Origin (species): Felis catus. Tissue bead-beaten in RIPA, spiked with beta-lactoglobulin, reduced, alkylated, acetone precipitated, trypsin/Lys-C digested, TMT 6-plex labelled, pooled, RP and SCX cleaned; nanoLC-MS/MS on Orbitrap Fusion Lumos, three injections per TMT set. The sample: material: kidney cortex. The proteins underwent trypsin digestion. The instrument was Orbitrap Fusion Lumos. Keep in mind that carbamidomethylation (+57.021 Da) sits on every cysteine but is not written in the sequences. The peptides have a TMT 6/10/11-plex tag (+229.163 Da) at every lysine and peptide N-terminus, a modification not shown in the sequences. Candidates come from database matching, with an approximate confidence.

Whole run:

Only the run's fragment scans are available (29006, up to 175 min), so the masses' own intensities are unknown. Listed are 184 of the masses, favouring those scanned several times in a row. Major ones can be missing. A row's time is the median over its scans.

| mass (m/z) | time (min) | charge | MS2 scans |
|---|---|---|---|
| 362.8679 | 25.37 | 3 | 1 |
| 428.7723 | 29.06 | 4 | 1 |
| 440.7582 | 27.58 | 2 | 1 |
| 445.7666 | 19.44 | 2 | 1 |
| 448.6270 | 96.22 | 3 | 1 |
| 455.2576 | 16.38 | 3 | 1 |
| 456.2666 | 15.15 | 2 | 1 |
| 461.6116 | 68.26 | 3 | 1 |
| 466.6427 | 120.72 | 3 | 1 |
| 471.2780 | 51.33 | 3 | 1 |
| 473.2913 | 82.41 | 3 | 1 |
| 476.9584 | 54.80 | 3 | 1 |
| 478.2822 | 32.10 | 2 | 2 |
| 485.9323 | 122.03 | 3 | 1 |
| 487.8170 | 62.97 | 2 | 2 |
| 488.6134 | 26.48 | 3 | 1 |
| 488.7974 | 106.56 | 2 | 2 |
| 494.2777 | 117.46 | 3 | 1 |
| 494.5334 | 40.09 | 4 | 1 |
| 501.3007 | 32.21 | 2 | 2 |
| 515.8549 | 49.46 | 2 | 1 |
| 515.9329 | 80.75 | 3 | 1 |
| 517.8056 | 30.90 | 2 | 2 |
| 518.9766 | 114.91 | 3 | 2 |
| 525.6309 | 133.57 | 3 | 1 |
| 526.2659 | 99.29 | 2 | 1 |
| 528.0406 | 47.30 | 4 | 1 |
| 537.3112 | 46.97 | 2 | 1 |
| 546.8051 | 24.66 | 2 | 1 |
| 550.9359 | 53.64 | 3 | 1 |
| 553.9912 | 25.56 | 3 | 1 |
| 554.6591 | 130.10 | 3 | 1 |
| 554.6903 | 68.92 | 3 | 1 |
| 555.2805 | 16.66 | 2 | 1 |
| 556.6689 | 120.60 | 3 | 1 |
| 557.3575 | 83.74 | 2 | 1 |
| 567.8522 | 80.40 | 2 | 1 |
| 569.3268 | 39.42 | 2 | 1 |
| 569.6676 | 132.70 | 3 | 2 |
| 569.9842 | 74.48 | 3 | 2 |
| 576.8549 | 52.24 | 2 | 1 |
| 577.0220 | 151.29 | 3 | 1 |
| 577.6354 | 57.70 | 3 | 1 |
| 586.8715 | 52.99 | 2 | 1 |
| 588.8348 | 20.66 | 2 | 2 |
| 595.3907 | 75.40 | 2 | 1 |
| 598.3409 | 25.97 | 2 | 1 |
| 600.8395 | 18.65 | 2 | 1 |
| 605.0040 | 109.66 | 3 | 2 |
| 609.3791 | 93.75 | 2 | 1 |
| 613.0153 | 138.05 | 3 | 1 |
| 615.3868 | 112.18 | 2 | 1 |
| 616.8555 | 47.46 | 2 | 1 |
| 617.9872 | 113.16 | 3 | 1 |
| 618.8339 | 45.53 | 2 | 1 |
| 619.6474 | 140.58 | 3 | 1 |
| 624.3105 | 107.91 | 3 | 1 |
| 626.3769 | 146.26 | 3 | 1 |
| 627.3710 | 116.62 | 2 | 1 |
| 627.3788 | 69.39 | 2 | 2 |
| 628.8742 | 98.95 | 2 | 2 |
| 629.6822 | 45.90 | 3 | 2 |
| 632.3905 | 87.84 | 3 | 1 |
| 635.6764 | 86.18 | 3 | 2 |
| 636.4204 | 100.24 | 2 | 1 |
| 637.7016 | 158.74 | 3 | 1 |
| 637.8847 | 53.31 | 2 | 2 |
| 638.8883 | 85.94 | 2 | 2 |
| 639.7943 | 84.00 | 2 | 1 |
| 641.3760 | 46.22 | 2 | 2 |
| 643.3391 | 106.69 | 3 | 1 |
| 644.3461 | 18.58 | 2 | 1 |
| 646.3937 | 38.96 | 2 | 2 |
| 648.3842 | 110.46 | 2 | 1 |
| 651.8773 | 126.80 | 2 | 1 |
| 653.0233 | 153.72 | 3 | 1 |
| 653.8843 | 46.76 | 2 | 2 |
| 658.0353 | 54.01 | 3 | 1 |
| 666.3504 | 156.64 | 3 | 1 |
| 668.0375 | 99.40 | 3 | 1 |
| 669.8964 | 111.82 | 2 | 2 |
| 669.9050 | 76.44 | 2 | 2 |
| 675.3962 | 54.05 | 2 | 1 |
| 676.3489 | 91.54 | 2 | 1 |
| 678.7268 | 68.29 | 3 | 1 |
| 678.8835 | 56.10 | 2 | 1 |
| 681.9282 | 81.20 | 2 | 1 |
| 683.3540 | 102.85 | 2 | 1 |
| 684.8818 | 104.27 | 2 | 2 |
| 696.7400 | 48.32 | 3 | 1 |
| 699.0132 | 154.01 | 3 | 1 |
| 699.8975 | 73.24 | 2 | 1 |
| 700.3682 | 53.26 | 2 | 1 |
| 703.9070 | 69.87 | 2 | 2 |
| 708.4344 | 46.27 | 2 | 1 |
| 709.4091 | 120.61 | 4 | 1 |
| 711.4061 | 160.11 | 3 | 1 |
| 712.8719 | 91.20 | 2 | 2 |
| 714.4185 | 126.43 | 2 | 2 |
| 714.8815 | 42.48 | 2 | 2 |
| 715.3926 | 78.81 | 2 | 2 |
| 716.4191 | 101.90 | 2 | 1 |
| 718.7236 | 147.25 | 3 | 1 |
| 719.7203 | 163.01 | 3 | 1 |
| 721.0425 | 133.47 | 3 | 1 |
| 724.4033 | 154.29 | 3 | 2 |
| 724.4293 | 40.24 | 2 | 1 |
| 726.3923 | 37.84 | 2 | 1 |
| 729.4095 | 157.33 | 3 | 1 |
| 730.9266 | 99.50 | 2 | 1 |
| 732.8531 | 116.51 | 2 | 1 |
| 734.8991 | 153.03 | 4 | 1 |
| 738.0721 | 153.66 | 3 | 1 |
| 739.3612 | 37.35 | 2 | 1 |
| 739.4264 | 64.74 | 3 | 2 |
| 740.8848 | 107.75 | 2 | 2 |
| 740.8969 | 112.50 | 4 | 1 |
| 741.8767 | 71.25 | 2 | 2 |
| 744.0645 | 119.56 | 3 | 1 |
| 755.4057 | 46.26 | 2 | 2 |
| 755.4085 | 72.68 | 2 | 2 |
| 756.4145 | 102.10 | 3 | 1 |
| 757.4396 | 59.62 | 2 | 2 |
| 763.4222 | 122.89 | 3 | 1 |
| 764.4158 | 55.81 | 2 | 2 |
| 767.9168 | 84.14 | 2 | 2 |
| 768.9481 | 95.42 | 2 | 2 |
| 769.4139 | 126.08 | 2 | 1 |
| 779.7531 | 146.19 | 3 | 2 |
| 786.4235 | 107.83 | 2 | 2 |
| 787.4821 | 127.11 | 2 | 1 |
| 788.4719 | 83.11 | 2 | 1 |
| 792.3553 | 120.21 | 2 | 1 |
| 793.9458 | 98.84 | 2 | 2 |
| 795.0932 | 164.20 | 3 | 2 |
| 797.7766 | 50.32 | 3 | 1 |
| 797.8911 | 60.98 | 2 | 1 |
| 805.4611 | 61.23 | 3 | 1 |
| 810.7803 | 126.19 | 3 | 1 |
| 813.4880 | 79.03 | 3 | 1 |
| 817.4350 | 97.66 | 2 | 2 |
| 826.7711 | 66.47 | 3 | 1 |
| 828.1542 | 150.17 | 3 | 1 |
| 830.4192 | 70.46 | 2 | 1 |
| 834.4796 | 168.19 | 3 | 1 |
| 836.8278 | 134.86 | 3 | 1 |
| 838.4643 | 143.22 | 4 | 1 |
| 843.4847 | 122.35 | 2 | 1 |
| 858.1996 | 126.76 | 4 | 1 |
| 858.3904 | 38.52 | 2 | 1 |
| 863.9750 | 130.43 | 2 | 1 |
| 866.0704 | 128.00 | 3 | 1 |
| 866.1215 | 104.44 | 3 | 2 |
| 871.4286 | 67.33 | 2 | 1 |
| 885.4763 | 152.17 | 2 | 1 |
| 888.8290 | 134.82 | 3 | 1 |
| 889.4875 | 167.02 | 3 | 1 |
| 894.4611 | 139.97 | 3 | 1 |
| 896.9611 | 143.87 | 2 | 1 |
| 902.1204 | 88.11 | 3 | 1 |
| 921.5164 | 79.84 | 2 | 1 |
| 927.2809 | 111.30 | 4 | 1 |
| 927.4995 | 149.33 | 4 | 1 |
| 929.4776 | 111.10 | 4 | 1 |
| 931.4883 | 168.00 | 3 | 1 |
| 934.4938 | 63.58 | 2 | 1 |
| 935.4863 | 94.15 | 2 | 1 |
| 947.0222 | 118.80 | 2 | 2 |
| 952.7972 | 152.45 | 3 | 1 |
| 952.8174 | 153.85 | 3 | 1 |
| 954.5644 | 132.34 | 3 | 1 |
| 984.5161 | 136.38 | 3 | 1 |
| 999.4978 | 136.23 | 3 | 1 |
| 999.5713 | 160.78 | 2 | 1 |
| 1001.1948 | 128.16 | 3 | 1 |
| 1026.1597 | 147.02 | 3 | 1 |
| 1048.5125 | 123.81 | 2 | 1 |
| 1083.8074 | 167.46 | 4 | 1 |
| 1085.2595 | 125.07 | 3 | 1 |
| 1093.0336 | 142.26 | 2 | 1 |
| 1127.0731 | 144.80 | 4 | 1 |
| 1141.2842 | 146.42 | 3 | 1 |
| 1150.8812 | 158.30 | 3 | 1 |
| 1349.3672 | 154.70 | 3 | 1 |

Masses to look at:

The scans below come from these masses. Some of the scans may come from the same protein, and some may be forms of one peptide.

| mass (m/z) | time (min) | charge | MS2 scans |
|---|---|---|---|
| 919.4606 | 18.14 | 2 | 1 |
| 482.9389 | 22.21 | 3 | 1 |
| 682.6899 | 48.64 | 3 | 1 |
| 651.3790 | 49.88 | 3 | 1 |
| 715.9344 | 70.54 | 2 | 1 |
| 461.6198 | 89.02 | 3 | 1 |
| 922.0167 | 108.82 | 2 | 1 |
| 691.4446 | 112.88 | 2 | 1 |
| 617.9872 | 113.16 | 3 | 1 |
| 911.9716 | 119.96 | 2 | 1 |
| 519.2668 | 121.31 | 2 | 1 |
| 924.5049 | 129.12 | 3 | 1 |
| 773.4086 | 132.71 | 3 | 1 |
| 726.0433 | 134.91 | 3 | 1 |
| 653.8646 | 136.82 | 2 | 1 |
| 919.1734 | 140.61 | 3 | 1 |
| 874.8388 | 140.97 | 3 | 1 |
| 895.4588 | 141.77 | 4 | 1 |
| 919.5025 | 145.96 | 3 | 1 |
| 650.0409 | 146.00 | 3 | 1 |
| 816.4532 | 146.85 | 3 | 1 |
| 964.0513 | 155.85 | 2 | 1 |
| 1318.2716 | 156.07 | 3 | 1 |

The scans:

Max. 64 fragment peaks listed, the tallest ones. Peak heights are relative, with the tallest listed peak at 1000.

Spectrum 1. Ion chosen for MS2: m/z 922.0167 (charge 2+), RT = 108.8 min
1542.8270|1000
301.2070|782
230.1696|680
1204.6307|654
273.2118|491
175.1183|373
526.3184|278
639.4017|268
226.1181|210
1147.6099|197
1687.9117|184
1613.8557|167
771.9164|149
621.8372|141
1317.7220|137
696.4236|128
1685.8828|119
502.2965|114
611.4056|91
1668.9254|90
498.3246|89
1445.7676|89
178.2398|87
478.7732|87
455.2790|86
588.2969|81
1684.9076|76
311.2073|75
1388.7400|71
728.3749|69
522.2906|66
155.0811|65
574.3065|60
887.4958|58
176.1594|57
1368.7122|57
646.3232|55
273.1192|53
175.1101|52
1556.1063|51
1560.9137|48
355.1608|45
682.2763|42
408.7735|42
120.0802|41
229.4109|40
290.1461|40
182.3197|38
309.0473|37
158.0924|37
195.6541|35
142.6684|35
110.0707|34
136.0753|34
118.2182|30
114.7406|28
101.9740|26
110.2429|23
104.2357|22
Annotation: 175.1183 is y1 +R, 290.1461 is y2 +D, 502.2965 is y4 +LV, 887.4958 is y8, 1147.6099 is y10 +PY, 574.3065 is y10++, 1204.6307 is y11 +G, 1317.7220 is y12 +I, 1388.7400 is y13 +A, 1445.7676 is y14 +G, 1542.8270 is y15 +P, 771.9164 is y15++, 301.2070 is b1 +A, 455.2790 is b3 +PG, 526.3184 is b4 +A, 639.4017 is b5 +I, 696.4236 is b6 +G, 1668.9254 is b15, 158.0924 is y1-NH3, 273.1192 is y2-NH3, 273.2118 is a1, 498.3246 is a4, 611.4056 is a5, 155.0811 is int(PG), 226.1181 is int(PGA), 646.3232 is int(PYSQAV), 136.0753 is immonium Y, 230.1696 is cleaved tag
Likeliest peptide: APGAIGPYSQAVLVDR
Confidence in the match: high, 99%

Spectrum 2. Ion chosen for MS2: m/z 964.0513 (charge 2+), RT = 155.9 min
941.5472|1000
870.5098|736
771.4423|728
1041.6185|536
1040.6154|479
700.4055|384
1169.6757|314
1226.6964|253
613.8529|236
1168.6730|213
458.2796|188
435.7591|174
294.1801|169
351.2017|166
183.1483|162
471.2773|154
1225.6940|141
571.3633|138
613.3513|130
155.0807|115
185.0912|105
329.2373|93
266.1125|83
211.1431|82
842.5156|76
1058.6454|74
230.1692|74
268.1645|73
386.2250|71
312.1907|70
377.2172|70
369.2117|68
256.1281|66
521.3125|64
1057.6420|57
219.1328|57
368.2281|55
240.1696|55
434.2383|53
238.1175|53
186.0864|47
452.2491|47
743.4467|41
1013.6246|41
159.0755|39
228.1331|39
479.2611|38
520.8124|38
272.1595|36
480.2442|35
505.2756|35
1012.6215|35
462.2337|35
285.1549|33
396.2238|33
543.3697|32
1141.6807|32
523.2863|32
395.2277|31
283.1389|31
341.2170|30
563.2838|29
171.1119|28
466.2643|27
Annotation: 219.1328 is y2 +SL, 329.2373 is b1 +V, 458.2796 is b2 +E, 571.3633 is b3 +I, 700.4055 is b4 +E, 771.4423 is b5 +A, 870.5098 is b6 +V, 941.5472 is b7 +A, 1040.6154 is b8 +V, 1168.6730 is b9 +Q, 1225.6940 is b10 +G, 272.1595 is y3-H2O, 543.3697 is a3, 743.4467 is a5, 842.5156 is a6, 1012.6215 is a8, 155.0807 is int(GP), 159.0755 is int(AS), 171.1119 is int(AV), 183.1483 is int(PL-CO), 186.0864 is int(QG), 211.1431 is int(PL), 228.1331 is int(VQ), 268.1645 is int(GPL), 283.1389 is int(QGP), 285.1549 is int(VQG), 294.1801 is int(PLT-H2O), 312.1907 is int(PLT), 341.2170 is int(AVAV), 369.2117 is int(GPLT), 396.2238 is int(QGPL), 230.1692 is cleaved tag, 1013.6246 is a8 13C, 1041.6185 is b8 13C
Likeliest peptide: VEIEAVAVQGPLTTASL
Confidence in the match: high, 99%

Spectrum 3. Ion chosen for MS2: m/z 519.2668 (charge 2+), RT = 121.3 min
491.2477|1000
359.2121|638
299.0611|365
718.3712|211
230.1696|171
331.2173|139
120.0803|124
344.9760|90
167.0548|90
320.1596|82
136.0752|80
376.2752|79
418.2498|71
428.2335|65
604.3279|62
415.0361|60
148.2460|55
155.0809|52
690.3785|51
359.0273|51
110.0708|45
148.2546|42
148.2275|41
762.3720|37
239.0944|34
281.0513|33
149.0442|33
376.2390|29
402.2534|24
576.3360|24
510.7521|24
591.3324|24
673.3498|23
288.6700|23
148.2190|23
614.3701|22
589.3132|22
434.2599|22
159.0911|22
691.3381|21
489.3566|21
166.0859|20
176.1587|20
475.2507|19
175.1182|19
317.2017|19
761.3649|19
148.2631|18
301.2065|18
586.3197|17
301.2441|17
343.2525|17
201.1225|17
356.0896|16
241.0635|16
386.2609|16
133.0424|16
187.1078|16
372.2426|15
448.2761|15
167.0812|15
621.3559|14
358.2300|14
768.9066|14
Annotation: 166.0859 is y1 +F, 320.1596 is y3 +PG, 331.2173 is b1 +T, 418.2498 is b2 +S, 604.3279 is b3 +W, 718.3712 is b4 +N, 586.3197 is b3-H2O, 576.3360 is a3, 690.3785 is a4, 510.7521 is parent-NH3++, 120.0803 is immonium F, 159.0911 is immonium W, 230.1696 is cleaved tag
Likeliest peptide: TSWNPGF
Confidence in the match: fairly high, 90%

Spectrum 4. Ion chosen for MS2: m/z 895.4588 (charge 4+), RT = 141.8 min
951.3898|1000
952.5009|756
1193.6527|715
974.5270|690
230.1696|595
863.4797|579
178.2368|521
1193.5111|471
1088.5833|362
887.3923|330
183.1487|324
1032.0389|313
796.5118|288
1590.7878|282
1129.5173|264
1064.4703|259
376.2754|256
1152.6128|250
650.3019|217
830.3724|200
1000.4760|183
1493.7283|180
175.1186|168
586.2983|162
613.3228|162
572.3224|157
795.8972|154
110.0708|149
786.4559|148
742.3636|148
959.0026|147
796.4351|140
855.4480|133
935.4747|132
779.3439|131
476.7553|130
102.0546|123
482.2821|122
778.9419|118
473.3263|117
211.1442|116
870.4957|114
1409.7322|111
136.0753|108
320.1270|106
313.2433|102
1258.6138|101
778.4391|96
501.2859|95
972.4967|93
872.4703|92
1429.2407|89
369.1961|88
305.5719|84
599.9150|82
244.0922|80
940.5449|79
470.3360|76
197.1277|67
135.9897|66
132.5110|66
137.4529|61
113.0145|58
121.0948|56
Annotation: 175.1186 is y1 +R, 369.1961 is y3 +GH, 482.2821 is y4 +L, 613.3228 is y5 +M, 742.3636 is y6 +E, 855.4480 is y7 +L, 952.5009 is y8 +P, 476.7553 is y8++, 1152.6128 is y10 +SL, 1493.7283 is y13 +PED, 1590.7878 is y14 +P, 795.8972 is y14++, 974.5270 is y15++ +K, 1032.0389 is y16++ +D, 1088.5833 is y17++ +I, 1193.6527 is y19++ +PI, 650.3019 is b4, 779.3439 is b5 +E, 951.3898 is b7 +DG, 1064.4703 is b8 +L, 1193.5111 is b9 +E, 935.4747 is y8-NH3, 586.2983 is b4-CH4SO, 830.3724 is b6-CH4SO, 887.3923 is b7-CH4SO, 1000.4760 is b8-CH4SO, 1129.5173 is b9-CH4SO, 183.1487 is int(PI-CO), 211.1442 is int(PI), 796.5118 is int(PIIDK), 102.0546 is immonium E, 110.0708 is immonium H, 230.1696 is cleaved tag
Likeliest peptide: GM(ox)TDEDGLEPIIDKPPEDSLPLEMLGHR
Confidence in the match: high, 99%

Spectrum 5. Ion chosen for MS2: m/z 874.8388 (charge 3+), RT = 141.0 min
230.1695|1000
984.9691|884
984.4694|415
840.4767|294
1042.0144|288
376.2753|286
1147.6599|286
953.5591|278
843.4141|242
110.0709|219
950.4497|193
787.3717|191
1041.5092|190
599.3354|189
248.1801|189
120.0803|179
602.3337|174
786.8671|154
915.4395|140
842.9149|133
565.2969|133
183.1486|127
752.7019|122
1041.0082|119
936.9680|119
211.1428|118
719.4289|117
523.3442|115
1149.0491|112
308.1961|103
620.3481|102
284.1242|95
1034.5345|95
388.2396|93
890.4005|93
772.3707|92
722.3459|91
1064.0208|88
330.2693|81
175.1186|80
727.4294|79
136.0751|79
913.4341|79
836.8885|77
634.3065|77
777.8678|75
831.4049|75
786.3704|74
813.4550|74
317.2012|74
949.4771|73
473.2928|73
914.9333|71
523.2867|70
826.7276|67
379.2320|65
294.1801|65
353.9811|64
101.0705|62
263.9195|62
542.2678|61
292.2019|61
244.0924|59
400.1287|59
Annotation: 376.2753 is y1 +K, 523.3442 is y2 +F, 317.2012 is b1 +S, 388.2396 is b2 +A, 599.3354 is b4 +PN, 840.4767 is b6 +IQ, 953.5591 is b7 +L, 1147.6599 is b9 +PP, 101.0705 is immonium Q, 120.0803 is immonium F, 230.1695 is cleaved tag
Likeliest peptide: SAPNIQLPPVAASPGQTLQFK
Confidence in the match: fairly high, 90%

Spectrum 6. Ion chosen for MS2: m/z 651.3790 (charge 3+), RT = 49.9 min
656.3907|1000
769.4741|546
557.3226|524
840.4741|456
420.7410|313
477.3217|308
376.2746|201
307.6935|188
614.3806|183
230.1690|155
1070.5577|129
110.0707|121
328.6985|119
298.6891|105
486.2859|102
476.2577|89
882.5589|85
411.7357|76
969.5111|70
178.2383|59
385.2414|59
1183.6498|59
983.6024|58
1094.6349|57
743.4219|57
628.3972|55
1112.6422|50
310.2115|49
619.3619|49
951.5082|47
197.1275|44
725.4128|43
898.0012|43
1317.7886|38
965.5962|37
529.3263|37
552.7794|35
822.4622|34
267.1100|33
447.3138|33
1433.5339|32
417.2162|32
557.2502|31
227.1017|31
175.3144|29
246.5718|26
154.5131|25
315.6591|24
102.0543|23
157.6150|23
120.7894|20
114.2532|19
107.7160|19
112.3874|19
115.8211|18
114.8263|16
Annotation: 376.2746 is y1 +K, 477.3217 is y2 +T, 614.3806 is y3 +H, 307.6935 is y3++, 743.4219 is y4 +E, 840.4741 is y5 +P, 420.7410 is y5++, 969.5111 is y6 +E, 1070.5577 is y7 +T, 1183.6498 is y8 +I, 486.2859 is b4, 557.3226 is b5 +A, 656.3907 is b6 +V, 769.4741 is b7 +I, 882.5589 is b8 +I, 983.6024 is b9 +T, 1112.6422 is b10 +E, 298.6891 is y3-H2O++, 725.4128 is y4-H2O, 822.4622 is y5-H2O, 411.7357 is y5-H2O++, 951.5082 is y6-H2O, 476.2577 is y6-H2O++, 965.5962 is b9-H2O, 1094.6349 is b10-H2O, 529.3263 is a5, 628.3972 is a6, 227.1017 is int(EP), 267.1100 is int(EH), 102.0543 is immonium E, 110.0707 is immonium H, 230.1690 is cleaved tag
Likeliest peptide: AGGAAVIITEPEHTK
Confidence in the match: high, 99%

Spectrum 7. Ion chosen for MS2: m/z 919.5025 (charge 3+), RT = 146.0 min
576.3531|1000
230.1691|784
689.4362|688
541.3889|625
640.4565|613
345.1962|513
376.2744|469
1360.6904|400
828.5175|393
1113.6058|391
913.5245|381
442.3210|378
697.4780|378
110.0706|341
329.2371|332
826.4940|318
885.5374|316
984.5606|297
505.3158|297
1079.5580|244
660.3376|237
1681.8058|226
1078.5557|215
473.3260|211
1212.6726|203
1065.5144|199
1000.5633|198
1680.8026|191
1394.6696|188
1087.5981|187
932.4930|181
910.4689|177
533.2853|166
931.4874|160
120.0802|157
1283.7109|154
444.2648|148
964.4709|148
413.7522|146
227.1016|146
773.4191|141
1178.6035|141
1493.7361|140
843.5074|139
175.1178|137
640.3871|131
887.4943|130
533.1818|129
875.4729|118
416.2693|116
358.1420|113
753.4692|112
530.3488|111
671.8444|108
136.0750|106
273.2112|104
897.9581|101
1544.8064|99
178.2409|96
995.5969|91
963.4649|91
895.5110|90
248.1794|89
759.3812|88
Annotation: 376.2744 is y1 +K, 505.3158 is y2 +E, 576.3531 is y3 +A, 689.4362 is y4 +L, 826.4940 is y5 +H, 413.7522 is y5++, 913.5245 is y6 +S, 984.5606 is y7 +A, 1113.6058 is y8 +E, 1212.6726 is y9 +V, 1283.7109 is y10 +A, 329.2371 is b1 +V, 442.3210 is b2 +L, 541.3889 is b3 +V, 640.4565 is b4 +V, 697.4780 is b5 +G, 828.5175 is b6 +M, 885.5374 is b7 +G, 1000.5633 is b8 +N(deam), 1087.5981 is b9 +S, 1360.6904 is b12 +GTD, 1544.8064 is b14 +IA, 895.5110 is y6-H2O, 110.0706 is immonium H, 230.1691 is cleaved tag
Likeliest peptide: VLVVGMGN(deam)SGTDIAVEASHLAEK
Confidence in the match: high, 99%

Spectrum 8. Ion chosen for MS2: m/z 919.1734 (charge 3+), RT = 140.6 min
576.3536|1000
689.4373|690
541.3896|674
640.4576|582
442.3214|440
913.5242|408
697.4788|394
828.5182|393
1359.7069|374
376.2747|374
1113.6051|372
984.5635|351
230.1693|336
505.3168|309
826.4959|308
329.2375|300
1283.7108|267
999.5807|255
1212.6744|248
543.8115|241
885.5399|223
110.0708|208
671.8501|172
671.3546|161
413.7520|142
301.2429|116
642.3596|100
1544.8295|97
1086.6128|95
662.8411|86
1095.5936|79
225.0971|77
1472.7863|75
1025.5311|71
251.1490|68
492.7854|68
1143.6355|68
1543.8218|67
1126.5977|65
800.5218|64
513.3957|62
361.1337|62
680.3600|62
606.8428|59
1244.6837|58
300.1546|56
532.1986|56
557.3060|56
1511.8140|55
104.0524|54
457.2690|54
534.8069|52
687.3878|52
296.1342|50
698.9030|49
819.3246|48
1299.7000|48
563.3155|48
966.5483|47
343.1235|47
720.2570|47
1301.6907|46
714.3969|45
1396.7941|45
Compared with scan 7, this peptide measures about 0.99 Da lighter. Recurring here: scan 7's y4, y5, y5++, y6, y7, y8, y9 and y10. Shifted by that mass: that scan's b8 to 999.5807, b9 to 1086.6128, b12 to 1359.7069, b14 to 1543.8218.
Annotation: 376.2747 is y1 +K, 505.3168 is y2 +E, 576.3536 is y3 +A, 689.4373 is y4 +L, 826.4959 is y5 +H, 413.7520 is y5++, 913.5242 is y6 +S, 457.2690 is y6++, 984.5635 is y7 +A, 492.7854 is y7++, 1113.6051 is y8 +E, 557.3060 is y8++, 1212.6744 is y9 +V, 606.8428 is y9++, 1283.7108 is y10 +A, 642.3596 is y10++, 1396.7941 is y11 +I, 698.9030 is y11++, 1511.8140 is y12 +D, 329.2375 is b1 +V, 442.3214 is b2 +L, 541.3896 is b3 +V, 640.4576 is b4 +V, 697.4788 is b5 +G, 828.5182 is b6 +M, 885.5399 is b7 +G, 999.5807 is b8 +N, 1086.6128 is b9 +S, 1143.6355 is b10 +G, 1244.6837 is b11 +T, 1359.7069 is b12 +D, 1472.7863 is b13 +I, 1543.8218 is b14 +A, 966.5483 is y7-H2O, 1095.5936 is y8-H2O, 1025.5311 is b19-NH3++, 301.2429 is a1, 513.3957 is a3, 800.5218 is a6, 225.0971 is int(SH), 251.1490 is int(HL), 296.1342 is int(ASH), 300.1546 is int(DIA), 361.1337 is int(SGTD), 104.0524 is immonium M, 110.0708 is immonium H, 230.1693 is cleaved tag, 1544.8295 is b14 13C
Likeliest peptide: VLVVGMGNSGTDIAVEASHLAEK
Confidence in the match: high, 99%

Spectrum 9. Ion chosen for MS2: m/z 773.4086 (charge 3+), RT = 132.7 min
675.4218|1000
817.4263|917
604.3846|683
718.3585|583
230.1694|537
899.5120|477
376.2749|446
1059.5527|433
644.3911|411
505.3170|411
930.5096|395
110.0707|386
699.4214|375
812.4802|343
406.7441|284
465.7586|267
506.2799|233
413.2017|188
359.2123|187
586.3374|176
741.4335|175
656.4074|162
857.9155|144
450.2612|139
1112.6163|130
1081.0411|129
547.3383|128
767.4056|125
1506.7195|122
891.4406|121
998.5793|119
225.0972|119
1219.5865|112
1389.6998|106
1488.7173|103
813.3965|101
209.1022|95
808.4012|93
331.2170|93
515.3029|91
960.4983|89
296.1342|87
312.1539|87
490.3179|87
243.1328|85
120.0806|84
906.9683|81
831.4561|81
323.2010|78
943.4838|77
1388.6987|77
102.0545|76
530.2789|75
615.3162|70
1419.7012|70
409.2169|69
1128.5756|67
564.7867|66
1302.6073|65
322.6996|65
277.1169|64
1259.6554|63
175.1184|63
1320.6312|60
Annotation: 376.2749 is y1 +K, 505.3170 is y2 +E, 604.3846 is y3 +V, 675.4218 is y4 +A, 812.4802 is y5 +H, 406.7441 is y5++, 899.5120 is y6 +S, 450.2612 is y6++, 998.5793 is y7 +V, 1259.6554 is y9 +CT, 1388.6987 is y10 +E, 906.9683 is y14++, 359.2123 is b1 +E, 506.2799 is b2 +F, 718.3585 is b4 +PD, 817.4263 is b5 +V, 930.5096 is b6 +L, 1059.5527 is b7 +E, 1219.5865 is b8 +C, 1320.6312 is b9 +T, 1419.7012 is b10 +V, 1506.7195 is b11 +S, 857.9155 is b13++ +HA, 1488.7173 is b11-H2O, 813.3965 is b12-H2O++, 331.2170 is a1, 767.4056 is parent-H2O+++, 209.1022 is int(HA), 225.0972 is int(SH), 243.1328 is int(LE), 296.1342 is int(SHA), 312.1539 is int(PDV), 102.0545 is immonium E, 110.0707 is immonium H, 120.0806 is immonium F, 230.1694 is cleaved tag, 1389.6998 is y10 13C
Likeliest peptide: EFPDVLECTVSHAVEK
Confidence in the match: high, 99%

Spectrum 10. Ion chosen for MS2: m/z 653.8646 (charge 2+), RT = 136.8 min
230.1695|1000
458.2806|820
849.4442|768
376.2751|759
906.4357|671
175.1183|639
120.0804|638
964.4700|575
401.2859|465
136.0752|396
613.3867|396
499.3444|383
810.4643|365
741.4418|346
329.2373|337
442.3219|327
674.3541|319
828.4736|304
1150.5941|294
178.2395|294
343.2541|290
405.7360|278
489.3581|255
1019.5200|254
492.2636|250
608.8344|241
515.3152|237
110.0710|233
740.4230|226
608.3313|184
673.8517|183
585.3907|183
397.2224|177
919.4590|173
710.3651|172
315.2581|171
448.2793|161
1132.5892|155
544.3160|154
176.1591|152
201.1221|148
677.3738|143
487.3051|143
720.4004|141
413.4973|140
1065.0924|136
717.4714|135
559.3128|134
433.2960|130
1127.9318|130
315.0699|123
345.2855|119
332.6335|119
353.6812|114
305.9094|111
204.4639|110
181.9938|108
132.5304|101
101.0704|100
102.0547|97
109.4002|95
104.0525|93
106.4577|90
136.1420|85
Annotation: 175.1183 is y1 +R, 401.2859 is y3 +LL, 720.4004 is y6 +GFD, 849.4442 is y7 +E, 964.4700 is y8 +N(deam), 343.2541 is b1 +I, 458.2806 is b2 +N(deam), 906.4357 is b6, 1019.5200 is b7 +L, 315.2581 is a1, 102.0547 is immonium E, 120.0804 is immonium F, 230.1695 is cleaved tag
Likeliest peptide: IN(deam)EGFDLLR
Confidence in the match: high, 99%

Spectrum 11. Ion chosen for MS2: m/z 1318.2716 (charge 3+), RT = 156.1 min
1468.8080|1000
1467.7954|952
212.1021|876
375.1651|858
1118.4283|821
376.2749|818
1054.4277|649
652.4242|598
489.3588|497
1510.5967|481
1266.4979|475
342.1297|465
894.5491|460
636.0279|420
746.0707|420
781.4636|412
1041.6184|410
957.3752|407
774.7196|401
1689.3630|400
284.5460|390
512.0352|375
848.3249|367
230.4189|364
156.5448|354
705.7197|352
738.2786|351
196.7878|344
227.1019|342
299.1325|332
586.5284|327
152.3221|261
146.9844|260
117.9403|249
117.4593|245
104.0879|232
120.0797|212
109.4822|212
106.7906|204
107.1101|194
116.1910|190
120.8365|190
Annotation: 376.2749 is y1 +K, 489.3588 is y2 +L, 652.4242 is y3 +Y, 781.4636 is y4 +E, 894.5491 is y5 +L, 1041.6184 is y6 +F, 1467.7954 is y10, 1118.4283 is b7, 1054.4277 is b7-CH4SO, 299.1325 is int(PNS), 342.1297 is int(PED), 375.1651 is int(PNY), 120.0797 is immonium F, 1468.8080 is y10 13C
Likeliest peptide: EM(ox)SCYSDFPFPEDCPNYVPNSQFLEYLK picked at isotope +2
Confidence in the match: medium, 80%
Also possible: EM(ox)SCYSDFPFPEDCPN(deam)YVPNSQFLEYLK picked at isotope +1 (very low, 5%)
A deamidated peptide is hard to tell from a heavier isotope of the unmodified one.

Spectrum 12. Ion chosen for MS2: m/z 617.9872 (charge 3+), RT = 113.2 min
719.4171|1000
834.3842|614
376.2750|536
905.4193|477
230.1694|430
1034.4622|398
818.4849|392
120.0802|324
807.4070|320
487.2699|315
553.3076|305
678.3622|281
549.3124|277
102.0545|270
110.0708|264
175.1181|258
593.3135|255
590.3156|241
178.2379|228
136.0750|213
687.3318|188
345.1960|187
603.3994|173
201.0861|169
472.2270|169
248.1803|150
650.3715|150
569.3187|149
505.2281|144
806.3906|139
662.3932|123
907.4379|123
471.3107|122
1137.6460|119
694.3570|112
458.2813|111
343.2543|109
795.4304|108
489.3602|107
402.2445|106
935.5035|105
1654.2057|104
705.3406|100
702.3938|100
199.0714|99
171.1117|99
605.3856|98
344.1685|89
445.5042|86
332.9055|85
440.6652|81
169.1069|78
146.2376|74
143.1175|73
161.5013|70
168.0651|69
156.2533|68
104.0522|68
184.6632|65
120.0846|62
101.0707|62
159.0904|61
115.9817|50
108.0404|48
Annotation: 175.1181 is y1 +R, 402.2445 is y3 +VQ, 549.3124 is y4 +F, 662.3932 is y5 +I, 719.4171 is y6 +G, 818.4849 is y7 +V, 487.2699 is b2 +EQ, 705.3406 is b4 +MS, 834.3842 is b5 +E, 905.4193 is b6 +A, 1034.4622 is b7 +E, 702.3938 is y6-NH3, 687.3318 is b4-H2O, 590.3156 is a3, 806.3906 is a5, 143.1175 is int(GI-CO), 171.1117 is int(GI), 201.0861 is int(EA), 101.0707 is immonium Q, 102.0545 is immonium E, 104.0522 is immonium M, 120.0802 is immonium F, 230.1694 is cleaved tag
Likeliest peptide: EQMSEAEVGIFVQR
Confidence in the match: high, 99%

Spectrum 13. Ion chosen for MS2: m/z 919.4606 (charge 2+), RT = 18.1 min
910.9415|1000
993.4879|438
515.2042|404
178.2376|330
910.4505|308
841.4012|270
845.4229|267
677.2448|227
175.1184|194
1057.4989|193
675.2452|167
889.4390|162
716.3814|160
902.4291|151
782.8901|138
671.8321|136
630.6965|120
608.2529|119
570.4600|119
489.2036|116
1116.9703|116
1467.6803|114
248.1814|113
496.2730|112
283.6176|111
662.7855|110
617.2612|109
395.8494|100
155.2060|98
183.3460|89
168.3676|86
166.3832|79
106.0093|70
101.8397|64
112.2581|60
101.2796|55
Annotation: 175.1184 is y1 +R, 716.3814 is y6, 845.4229 is y7 +E, 1057.4989 is y9 +PD, 671.8321 is y11++ +ER, 496.2730 is b2 +HE, 993.4879 is b6, 910.4505 is parent-H2O++, 910.9415 is parent-NH3++
Likeliest peptide: HEERPDEHGYIAR
Confidence in the match: fairly high, 90%

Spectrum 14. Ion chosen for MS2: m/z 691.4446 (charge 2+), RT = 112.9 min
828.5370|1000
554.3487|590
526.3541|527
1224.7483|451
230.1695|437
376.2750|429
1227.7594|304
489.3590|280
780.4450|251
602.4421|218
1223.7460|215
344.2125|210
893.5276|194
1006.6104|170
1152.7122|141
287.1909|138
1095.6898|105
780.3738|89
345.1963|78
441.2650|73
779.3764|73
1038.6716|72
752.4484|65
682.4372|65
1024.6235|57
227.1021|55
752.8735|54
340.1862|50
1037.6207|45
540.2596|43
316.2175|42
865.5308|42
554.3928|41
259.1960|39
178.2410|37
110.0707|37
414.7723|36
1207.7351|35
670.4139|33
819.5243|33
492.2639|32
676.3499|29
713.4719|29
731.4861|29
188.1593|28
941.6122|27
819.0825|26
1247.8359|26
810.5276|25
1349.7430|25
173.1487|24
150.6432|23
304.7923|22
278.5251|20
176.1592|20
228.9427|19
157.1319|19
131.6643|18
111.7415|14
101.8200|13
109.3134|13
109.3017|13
Annotation: 376.2750 is y1 +K, 489.3590 is y2 +L, 602.4421 is y3 +I, 731.4861 is y4 +E, 828.5370 is y5 +P, 414.7723 is y5++, 941.6122 is y6 +I, 1038.6716 is y7 +P, 1095.6898 is y8 +G, 287.1909 is b1 +G, 344.2125 is b2 +G, 441.2650 is b3 +P, 554.3487 is b4 +I, 780.4450 is b6 +PE, 893.5276 is b7 +I, 1006.6104 is b8 +L, 713.4719 is y4-H2O, 810.5276 is y5-H2O, 259.1960 is a1, 316.2175 is a2, 526.3541 is a4, 752.4484 is a6, 865.5308 is a7, 682.4372 is parent-H2O++, 227.1021 is int(PE), 340.1862 is int(IPE), 230.1695 is cleaved tag
Likeliest peptide: GGPIPEILK
Confidence in the match: high, 99%

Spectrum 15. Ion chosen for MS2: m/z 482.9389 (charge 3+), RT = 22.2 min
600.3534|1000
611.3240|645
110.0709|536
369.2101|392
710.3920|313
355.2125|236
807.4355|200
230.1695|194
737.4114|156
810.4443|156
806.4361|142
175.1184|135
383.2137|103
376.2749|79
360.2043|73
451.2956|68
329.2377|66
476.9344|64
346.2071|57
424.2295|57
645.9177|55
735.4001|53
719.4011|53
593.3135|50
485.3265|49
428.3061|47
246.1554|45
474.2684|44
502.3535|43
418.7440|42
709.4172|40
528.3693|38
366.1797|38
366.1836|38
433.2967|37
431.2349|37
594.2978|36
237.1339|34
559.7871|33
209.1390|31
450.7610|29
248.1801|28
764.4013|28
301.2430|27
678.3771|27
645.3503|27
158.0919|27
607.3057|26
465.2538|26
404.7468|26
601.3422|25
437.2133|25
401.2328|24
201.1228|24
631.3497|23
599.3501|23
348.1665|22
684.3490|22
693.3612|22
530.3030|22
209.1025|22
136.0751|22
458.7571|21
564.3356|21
Annotation: 175.1184 is y1 +R, 246.1554 is y2 +A, 383.2137 is y3 +H, 611.3240 is y5 +EV, 710.3920 is y6 +V, 424.2295 is y7++ +H, 559.7871 is y10++ +VGD, 329.2377 is b1 +V, 428.3061 is b2 +V, 485.3265 is b3 +G, 600.3534 is b4 +D, 737.4114 is b5 +H, 369.2101 is b5++, 418.7440 is b6++ +V, 158.0919 is y1-NH3, 366.1836 is y3-NH3, 465.2538 is y4-NH3, 593.3135 is y5-H2O, 594.2978 is y5-NH3, 693.3612 is y6-NH3, 719.4011 is b5-H2O, 360.2043 is b5-H2O++, 301.2430 is a1, 709.4172 is a5, 476.9344 is parent-H2O+++, 209.1025 is int(HA), 209.1390 is int(HV-CO), 237.1339 is int(HV), 437.2133 is int(EVHA), 110.0709 is immonium H, 230.1695 is cleaved tag
Likeliest peptide: VVGDHVEVHAR
Confidence in the match: high, 99%

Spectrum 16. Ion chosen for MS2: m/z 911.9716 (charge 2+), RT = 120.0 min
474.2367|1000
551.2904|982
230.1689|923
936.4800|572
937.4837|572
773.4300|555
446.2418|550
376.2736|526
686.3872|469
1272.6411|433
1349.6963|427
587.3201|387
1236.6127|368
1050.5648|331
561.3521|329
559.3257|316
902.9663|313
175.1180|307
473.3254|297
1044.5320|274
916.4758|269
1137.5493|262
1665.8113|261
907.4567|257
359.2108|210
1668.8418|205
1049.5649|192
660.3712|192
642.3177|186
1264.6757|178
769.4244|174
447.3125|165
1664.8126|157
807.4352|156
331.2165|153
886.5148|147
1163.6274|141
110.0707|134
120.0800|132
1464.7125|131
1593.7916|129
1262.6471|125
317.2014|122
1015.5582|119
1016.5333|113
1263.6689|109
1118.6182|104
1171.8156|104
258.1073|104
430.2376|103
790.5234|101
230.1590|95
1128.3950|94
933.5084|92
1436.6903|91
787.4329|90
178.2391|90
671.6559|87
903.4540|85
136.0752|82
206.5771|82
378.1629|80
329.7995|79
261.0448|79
Annotation: 175.1180 is y1 +R, 551.2904 is y5, 907.4567 is y8 +QID, 1137.5493 is y10 +TE, 1236.6127 is y11 +V, 1349.6963 is y12 +I, 1464.7125 is y13 +D, 359.2108 is b1 +E, 474.2367 is b2 +D, 587.3201 is b3 +I, 686.3872 is b4 +V, 787.4329 is b5 +T, 916.4758 is b6 +E, 1044.5320 is b7 +Q, 1272.6411 is b9 +ID, 769.4244 is b5-H2O, 331.2165 is a1, 446.2418 is a2, 559.3257 is a3, 1016.5333 is a7, 902.9663 is parent-H2O++, 903.4540 is parent-NH3++, 258.1073 is int(EQ), 120.0800 is immonium F, 230.1689 is cleaved tag
Likeliest peptide: EDIVTEQIDFSAAR
Confidence in the match: high, 99%

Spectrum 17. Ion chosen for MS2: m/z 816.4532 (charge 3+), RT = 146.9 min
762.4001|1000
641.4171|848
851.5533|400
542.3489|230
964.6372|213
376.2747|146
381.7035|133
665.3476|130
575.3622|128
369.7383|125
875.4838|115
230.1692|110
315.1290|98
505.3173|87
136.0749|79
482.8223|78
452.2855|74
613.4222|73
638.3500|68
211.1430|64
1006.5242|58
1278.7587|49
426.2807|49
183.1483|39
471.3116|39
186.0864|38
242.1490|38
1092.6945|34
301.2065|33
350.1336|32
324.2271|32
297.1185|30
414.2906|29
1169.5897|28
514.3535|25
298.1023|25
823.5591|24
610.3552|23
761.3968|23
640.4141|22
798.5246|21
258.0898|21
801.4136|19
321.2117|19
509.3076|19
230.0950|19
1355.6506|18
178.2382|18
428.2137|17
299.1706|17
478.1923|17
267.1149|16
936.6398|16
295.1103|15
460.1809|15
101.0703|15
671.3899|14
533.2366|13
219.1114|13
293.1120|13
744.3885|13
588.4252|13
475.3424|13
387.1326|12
Annotation: 376.2747 is y1 +K, 505.3173 is y2 +E, 665.3476 is y3 +C, 762.4001 is y4 +P, 381.7035 is y4++, 875.4838 is y5 +I, 1006.5242 is y6 +M, 1169.5897 is y7 +Y, 1355.6506 is y9 +GE, 301.2065 is b1 +A, 414.2906 is b2 +I, 471.3116 is b3 +G, 542.3489 is b4 +A, 641.4171 is b5 +V, 851.5533 is b7 +PL, 964.6372 is b8 +I, 1092.6945 is b9 +Q, 1278.7587 is b11 +GE, 744.3885 is y4-H2O, 514.3535 is a4, 613.4222 is a5, 823.5591 is a7, 936.6398 is a8, 183.1483 is int(PL-CO), 186.0864 is int(QG), 211.1430 is int(PL), 230.0950 is int(PC-CO), 242.1490 is int(IQ), 258.0898 is int(PC), 267.1149 is int(YM-CO), 293.1120 is int(EY), 295.1103 is int(YM), 297.1185 is int(QGE-H2O), 299.1706 is int(IQG), 315.1290 is int(QGE), 324.2271 is int(PLI), 350.1336 is int(GEY), 387.1326 is int(PCE), 428.2137 is int(IQGE), 452.2855 is int(PLIQ), 478.1923 is int(QGEY), 509.3076 is int(PLIQG), 638.3500 is int(PLIQGE), 101.0703 is immonium Q, 136.0749 is immonium Y, 230.1692 is cleaved tag
Likeliest peptide: AIGAVPLIQGEYMIPCEK
Confidence in the match: high, 99%

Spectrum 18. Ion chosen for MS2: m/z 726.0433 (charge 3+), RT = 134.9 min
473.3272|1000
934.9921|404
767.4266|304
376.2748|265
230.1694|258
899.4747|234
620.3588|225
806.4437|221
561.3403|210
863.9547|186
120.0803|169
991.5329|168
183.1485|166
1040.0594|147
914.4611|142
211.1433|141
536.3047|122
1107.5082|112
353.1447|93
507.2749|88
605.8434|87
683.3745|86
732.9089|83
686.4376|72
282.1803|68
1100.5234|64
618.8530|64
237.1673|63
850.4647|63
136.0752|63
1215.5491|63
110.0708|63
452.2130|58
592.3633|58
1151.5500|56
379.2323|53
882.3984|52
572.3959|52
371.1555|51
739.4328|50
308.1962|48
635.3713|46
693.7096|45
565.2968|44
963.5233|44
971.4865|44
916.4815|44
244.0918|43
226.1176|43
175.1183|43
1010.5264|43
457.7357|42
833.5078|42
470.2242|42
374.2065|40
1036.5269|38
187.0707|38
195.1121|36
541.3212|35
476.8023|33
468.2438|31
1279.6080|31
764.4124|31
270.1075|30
Annotation: 376.2748 is y1 +K, 473.3272 is y2 +P, 237.1673 is y2++, 572.3959 is y3 +V, 686.4376 is y4 +N, 833.5078 is y5 +F, 507.2749 is b2 +YN, 620.3588 is b3 +L, 767.4266 is b4 +F, 914.4611 is b5 +M(ox), 971.4865 is b6 +G, 1100.5234 is b7 +E, 1215.5491 is b8 +D, 850.4647 is b5-CH4SO, 1036.5269 is b7-CH4SO, 1151.5500 is b8-CH4SO, 1279.6080 is b9-CH4SO, 592.3633 is a3, 739.4328 is a4, 120.0803 is immonium F, 136.0752 is immonium Y, 230.1694 is cleaved tag
Likeliest peptide: YNLFM(ox)GEDQFNVPK
Confidence in the match: high, 99%

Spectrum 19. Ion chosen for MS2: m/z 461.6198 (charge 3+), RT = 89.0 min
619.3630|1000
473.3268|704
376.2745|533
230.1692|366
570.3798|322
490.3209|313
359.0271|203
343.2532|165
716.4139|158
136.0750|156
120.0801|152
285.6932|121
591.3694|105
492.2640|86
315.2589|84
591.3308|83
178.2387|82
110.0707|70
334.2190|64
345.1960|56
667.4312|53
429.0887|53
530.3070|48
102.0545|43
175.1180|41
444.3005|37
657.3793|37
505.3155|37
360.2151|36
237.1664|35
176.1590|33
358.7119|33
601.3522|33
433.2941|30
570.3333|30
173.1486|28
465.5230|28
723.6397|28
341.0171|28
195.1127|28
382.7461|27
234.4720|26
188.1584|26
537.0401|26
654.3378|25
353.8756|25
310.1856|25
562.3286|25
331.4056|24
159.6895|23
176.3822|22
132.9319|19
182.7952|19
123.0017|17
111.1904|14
Annotation: 376.2745 is y1 +K, 473.3268 is y2 +P, 237.1664 is y2++, 570.3798 is y3 +P, 285.6932 is y3++, 667.4312 is y4 +P, 334.2190 is y4++, 382.7461 is y5++ +P, 343.2532 is b1 +I, 490.3209 is b2 +F, 619.3630 is b3 +E, 716.4139 is b4 +P, 601.3522 is b3-H2O, 315.2589 is a1, 591.3694 is a3, 195.1127 is int(PP), 102.0545 is immonium E, 120.0801 is immonium F, 230.1692 is cleaved tag
Likeliest peptide: IFEPPPPK
Confidence in the match: high, 99%

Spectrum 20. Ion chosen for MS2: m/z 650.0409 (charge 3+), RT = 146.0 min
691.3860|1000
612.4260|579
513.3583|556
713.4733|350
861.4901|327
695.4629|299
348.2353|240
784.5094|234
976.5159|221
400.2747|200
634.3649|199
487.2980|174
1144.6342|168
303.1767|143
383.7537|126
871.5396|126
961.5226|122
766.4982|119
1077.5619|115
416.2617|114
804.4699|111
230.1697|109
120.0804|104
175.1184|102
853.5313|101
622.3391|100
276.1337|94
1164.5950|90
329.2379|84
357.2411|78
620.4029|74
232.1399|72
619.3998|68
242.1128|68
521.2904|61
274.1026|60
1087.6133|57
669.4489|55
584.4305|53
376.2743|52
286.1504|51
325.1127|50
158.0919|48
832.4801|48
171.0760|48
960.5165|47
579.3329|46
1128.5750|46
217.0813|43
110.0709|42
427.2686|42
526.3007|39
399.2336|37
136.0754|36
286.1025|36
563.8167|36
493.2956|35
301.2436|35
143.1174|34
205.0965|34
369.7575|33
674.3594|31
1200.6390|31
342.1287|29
Annotation: 175.1184 is y1 +R, 232.1399 is y2 +G, 303.1767 is y3 +A, 416.2617 is y4 +I, 487.2980 is y5 +A, 634.3649 is y6 +F, 691.3860 is y7 +G, 804.4699 is y8 +I, 861.4901 is y9 +G, 976.5159 is y10 +D, 1077.5619 is y11 +T, 1164.5950 is y12 +S, 329.2379 is b1 +V, 400.2747 is b2 +A, 513.3583 is b3 +L, 612.4260 is b4 +V, 713.4733 is b5 +T, 784.5094 is b6 +A, 871.5396 is b7 +S, 1087.6133 is b9 +TD, 1144.6342 is b10 +G, 158.0919 is y1-NH3, 286.1504 is y3-NH3, 399.2336 is y4-NH3, 674.3594 is y7-NH3, 695.4629 is b5-H2O, 766.4982 is b6-H2O, 853.5313 is b7-H2O, 301.2436 is a1, 584.4305 is a4, 205.0965 is int(GF), 217.0813 is int(TD), 274.1026 is int(TDG), 276.1337 is int(GFA), 120.0804 is immonium F, 230.1697 is cleaved tag
Likeliest peptide: VALVTASTDGIGFAIAGR
Confidence in the match: high, 99%

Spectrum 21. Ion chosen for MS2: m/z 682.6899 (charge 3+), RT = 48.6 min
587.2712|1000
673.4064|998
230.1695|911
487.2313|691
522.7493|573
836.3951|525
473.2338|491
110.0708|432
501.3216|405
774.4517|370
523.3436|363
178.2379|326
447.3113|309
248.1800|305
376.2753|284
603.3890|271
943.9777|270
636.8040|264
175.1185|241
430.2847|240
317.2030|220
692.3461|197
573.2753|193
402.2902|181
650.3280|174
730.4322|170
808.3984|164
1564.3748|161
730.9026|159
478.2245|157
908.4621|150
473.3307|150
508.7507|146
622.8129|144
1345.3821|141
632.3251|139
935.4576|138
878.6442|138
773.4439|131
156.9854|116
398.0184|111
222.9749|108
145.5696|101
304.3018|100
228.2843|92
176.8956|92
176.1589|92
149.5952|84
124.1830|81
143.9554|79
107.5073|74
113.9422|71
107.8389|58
Annotation: 376.2753 is y1 +K, 447.3113 is y2 +A, 673.4064 is y4 +PE, 774.4517 is y5 +T, 692.3461 is b4, 836.3951 is b6 +GS, 487.2313 is b7++ +H, 522.7493 is b8++ +A, 587.2712 is b9++ +E, 636.8040 is b10++ +V, 430.2847 is y2-NH3, 478.2245 is b7-H2O++, 808.3984 is a6, 110.0708 is immonium H, 230.1695 is cleaved tag
Likeliest peptide: FEAN(deam)GSHAEVTPEAK
Confidence in the match: fairly high, 95%

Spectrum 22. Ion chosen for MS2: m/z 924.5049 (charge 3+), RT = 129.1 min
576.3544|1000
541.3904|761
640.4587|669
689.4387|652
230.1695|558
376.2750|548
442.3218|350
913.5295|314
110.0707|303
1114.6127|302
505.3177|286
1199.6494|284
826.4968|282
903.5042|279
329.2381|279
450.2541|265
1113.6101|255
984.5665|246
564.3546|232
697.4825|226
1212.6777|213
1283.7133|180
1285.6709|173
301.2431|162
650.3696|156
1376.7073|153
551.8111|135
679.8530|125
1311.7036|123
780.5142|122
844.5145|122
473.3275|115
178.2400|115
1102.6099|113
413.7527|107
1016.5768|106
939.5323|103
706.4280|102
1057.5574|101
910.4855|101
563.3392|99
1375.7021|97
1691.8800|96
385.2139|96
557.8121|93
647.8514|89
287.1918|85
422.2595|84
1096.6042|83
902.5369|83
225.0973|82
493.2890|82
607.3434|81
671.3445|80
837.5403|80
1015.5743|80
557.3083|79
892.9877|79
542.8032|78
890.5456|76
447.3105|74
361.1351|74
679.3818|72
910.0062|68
Relative to scan 8, this peptide measures about 15.99 Da heavier. Recurring here: that scan's y5, y5++, y6, y7, y8, y8++, y9 and y10. Moved by the same mass: scan 8's b6 to 844.5145, b8 to 1015.5743, b9 to 1102.6099, b12 to 1375.7021.
Annotation: 376.2750 is y1 +K, 505.3177 is y2 +E, 576.3544 is y3 +A, 689.4387 is y4 +L, 826.4968 is y5 +H, 413.7527 is y5++, 913.5295 is y6 +S, 984.5665 is y7 +A, 1113.6101 is y8 +E, 557.3083 is y8++, 1212.6777 is y9 +V, 1283.7133 is y10 +A, 329.2381 is b1 +V, 442.3218 is b2 +L, 541.3904 is b3 +V, 640.4587 is b4 +V, 697.4825 is b5 +G, 844.5145 is b6 +M(ox), 1015.5743 is b8 +GN, 1102.6099 is b9 +S, 1375.7021 is b12 +GTD, 780.5142 is b6-CH4SO, 837.5403 is b7-CH4SO, 1311.7036 is b12-CH4SO, 301.2431 is a1, 225.0973 is int(SH), 361.1351 is int(SGTD), 110.0707 is immonium H, 230.1695 is cleaved tag, 557.8121 is y8++ 13C, 1114.6127 is y8 13C, 1376.7073 is b12 13C
Likeliest peptide: VLVVGM(ox)GNSGTDIAVEASHLAEK
Confidence in the match: high, 99%

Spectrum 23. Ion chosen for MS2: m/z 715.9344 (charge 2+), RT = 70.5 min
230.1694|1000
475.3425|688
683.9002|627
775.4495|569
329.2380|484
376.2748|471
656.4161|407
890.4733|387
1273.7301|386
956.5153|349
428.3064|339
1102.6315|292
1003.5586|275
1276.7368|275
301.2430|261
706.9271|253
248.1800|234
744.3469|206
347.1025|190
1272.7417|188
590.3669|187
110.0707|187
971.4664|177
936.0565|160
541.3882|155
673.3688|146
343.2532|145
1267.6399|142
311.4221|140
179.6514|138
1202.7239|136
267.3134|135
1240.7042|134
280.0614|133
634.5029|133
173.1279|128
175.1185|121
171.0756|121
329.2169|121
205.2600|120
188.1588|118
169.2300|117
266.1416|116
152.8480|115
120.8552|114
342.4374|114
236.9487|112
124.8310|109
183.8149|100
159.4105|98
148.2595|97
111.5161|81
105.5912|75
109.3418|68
Annotation: 376.2748 is y1 +K, 475.3425 is y2 +V, 590.3669 is y3 +D, 775.4495 is y5 +GQ, 890.4733 is y6 +N(deam), 1003.5586 is y7 +I, 1102.6315 is y8 +V, 329.2380 is b1 +V, 428.3064 is b2 +V, 541.3882 is b3 +I, 656.4161 is b4 +N(deam), 956.5153 is b7 +GQD, 301.2430 is a1, 706.9271 is parent-H2O++, 230.1694 is cleaved tag
Likeliest peptide: VVIN(deam)GQDVK
Confidence in the match: high, 99%

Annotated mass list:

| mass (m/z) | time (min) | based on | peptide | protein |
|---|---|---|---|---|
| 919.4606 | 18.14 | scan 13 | HEERPDEHGYIAR | HSPB6 |
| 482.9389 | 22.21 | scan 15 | VVGDHVEVHAR | HSPB6 |
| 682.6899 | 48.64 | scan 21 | FEAN(deam)GSHAEVTPEAK | ANK3 |
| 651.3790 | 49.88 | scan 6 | AGGAAVIITEPEHTK | RCC2 |
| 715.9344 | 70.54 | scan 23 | VVIN(deam)GQDVK | LTA4H |
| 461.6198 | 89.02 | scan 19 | IFEPPPPK | DHX15 |
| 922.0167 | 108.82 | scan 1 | APGAIGPYSQAVLVDR | 2-iminobutanoate/2-iminopropanoate deaminase (A0ABI7YKF6) |
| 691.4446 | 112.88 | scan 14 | GGPIPEILK | Cathepsin D (A0ABI7W5T3) |
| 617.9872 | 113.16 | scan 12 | EQMSEAEVGIFVQR | ECHDC2 |
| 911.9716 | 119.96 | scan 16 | EDIVTEQIDFSAAR | PALM2AKAP2 |
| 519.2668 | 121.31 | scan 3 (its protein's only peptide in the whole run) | TSWNPGF | MTIF2 (rests on one peptide) |
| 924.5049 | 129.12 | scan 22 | VLVVGM(ox)GNSGTDIAVEASHLAEK | FMO1 |
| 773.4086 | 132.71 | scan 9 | EFPDVLECTVSHAVEK | DNTTIP2 |
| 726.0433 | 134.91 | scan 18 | YNLFM(ox)GEDQFNVPK | VNN1 |
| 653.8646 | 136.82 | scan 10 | IN(deam)EGFDLLR | ADH1C |
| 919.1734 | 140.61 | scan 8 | VLVVGMGNSGTDIAVEASHLAEK | FMO1 |
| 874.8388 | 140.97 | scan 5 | SAPNIQLPPVAASPGQTLQFK | NHLRC2 |
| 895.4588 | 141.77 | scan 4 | GM(ox)TDEDGLEPIIDKPPEDSLPLEMLGHR | ITIH1 |
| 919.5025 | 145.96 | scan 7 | VLVVGMGN(deam)SGTDIAVEASHLAEK | FMO1 |
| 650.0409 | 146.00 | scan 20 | VALVTASTDGIGFAIAGR | Dehydrogenase/reductase SDR family member 4 (A0ABI7ZW35) |
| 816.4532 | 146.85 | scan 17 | AIGAVPLIQGEYMIPCEK | Cathepsin D (A0ABI7W5T3) |
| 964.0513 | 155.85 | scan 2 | VEIEAVAVQGPLTTASL | 2-iminobutanoate/2-iminopropanoate deaminase (A0ABI7YKF6) |
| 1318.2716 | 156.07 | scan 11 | EM(ox)SCYSDFPFPEDCPNYVPNSQFLEYLK picked at isotope +2 (uncertain) | FMO1 |

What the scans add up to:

- Scans 1 and 2: 2 peptides of 2-iminobutanoate/2-iminopropanoate deaminase (A0ABI7YKF6). These scans cover residues 178-193 and 285-301 of its 301 residues.
- Scans 7, 8, 11 and 22: 2 peptides of Dimethylaniline monooxygenase [N-oxide-forming] (FMO1, A0ABI7WAA9). These scans cover residues 65-92 and 187-209 of its 532 residues.
- Scans 13 and 15: 2 peptides of SHSP domain-containing protein (HSPB6, A0ABI7X2P6). These scans cover residues 87-110 of its 258 residues.
- Scans 14 and 17: 2 peptides of Cathepsin D (A0ABI7W5T3). These scans cover residues 65-73 and 311-328 of its 409 residues.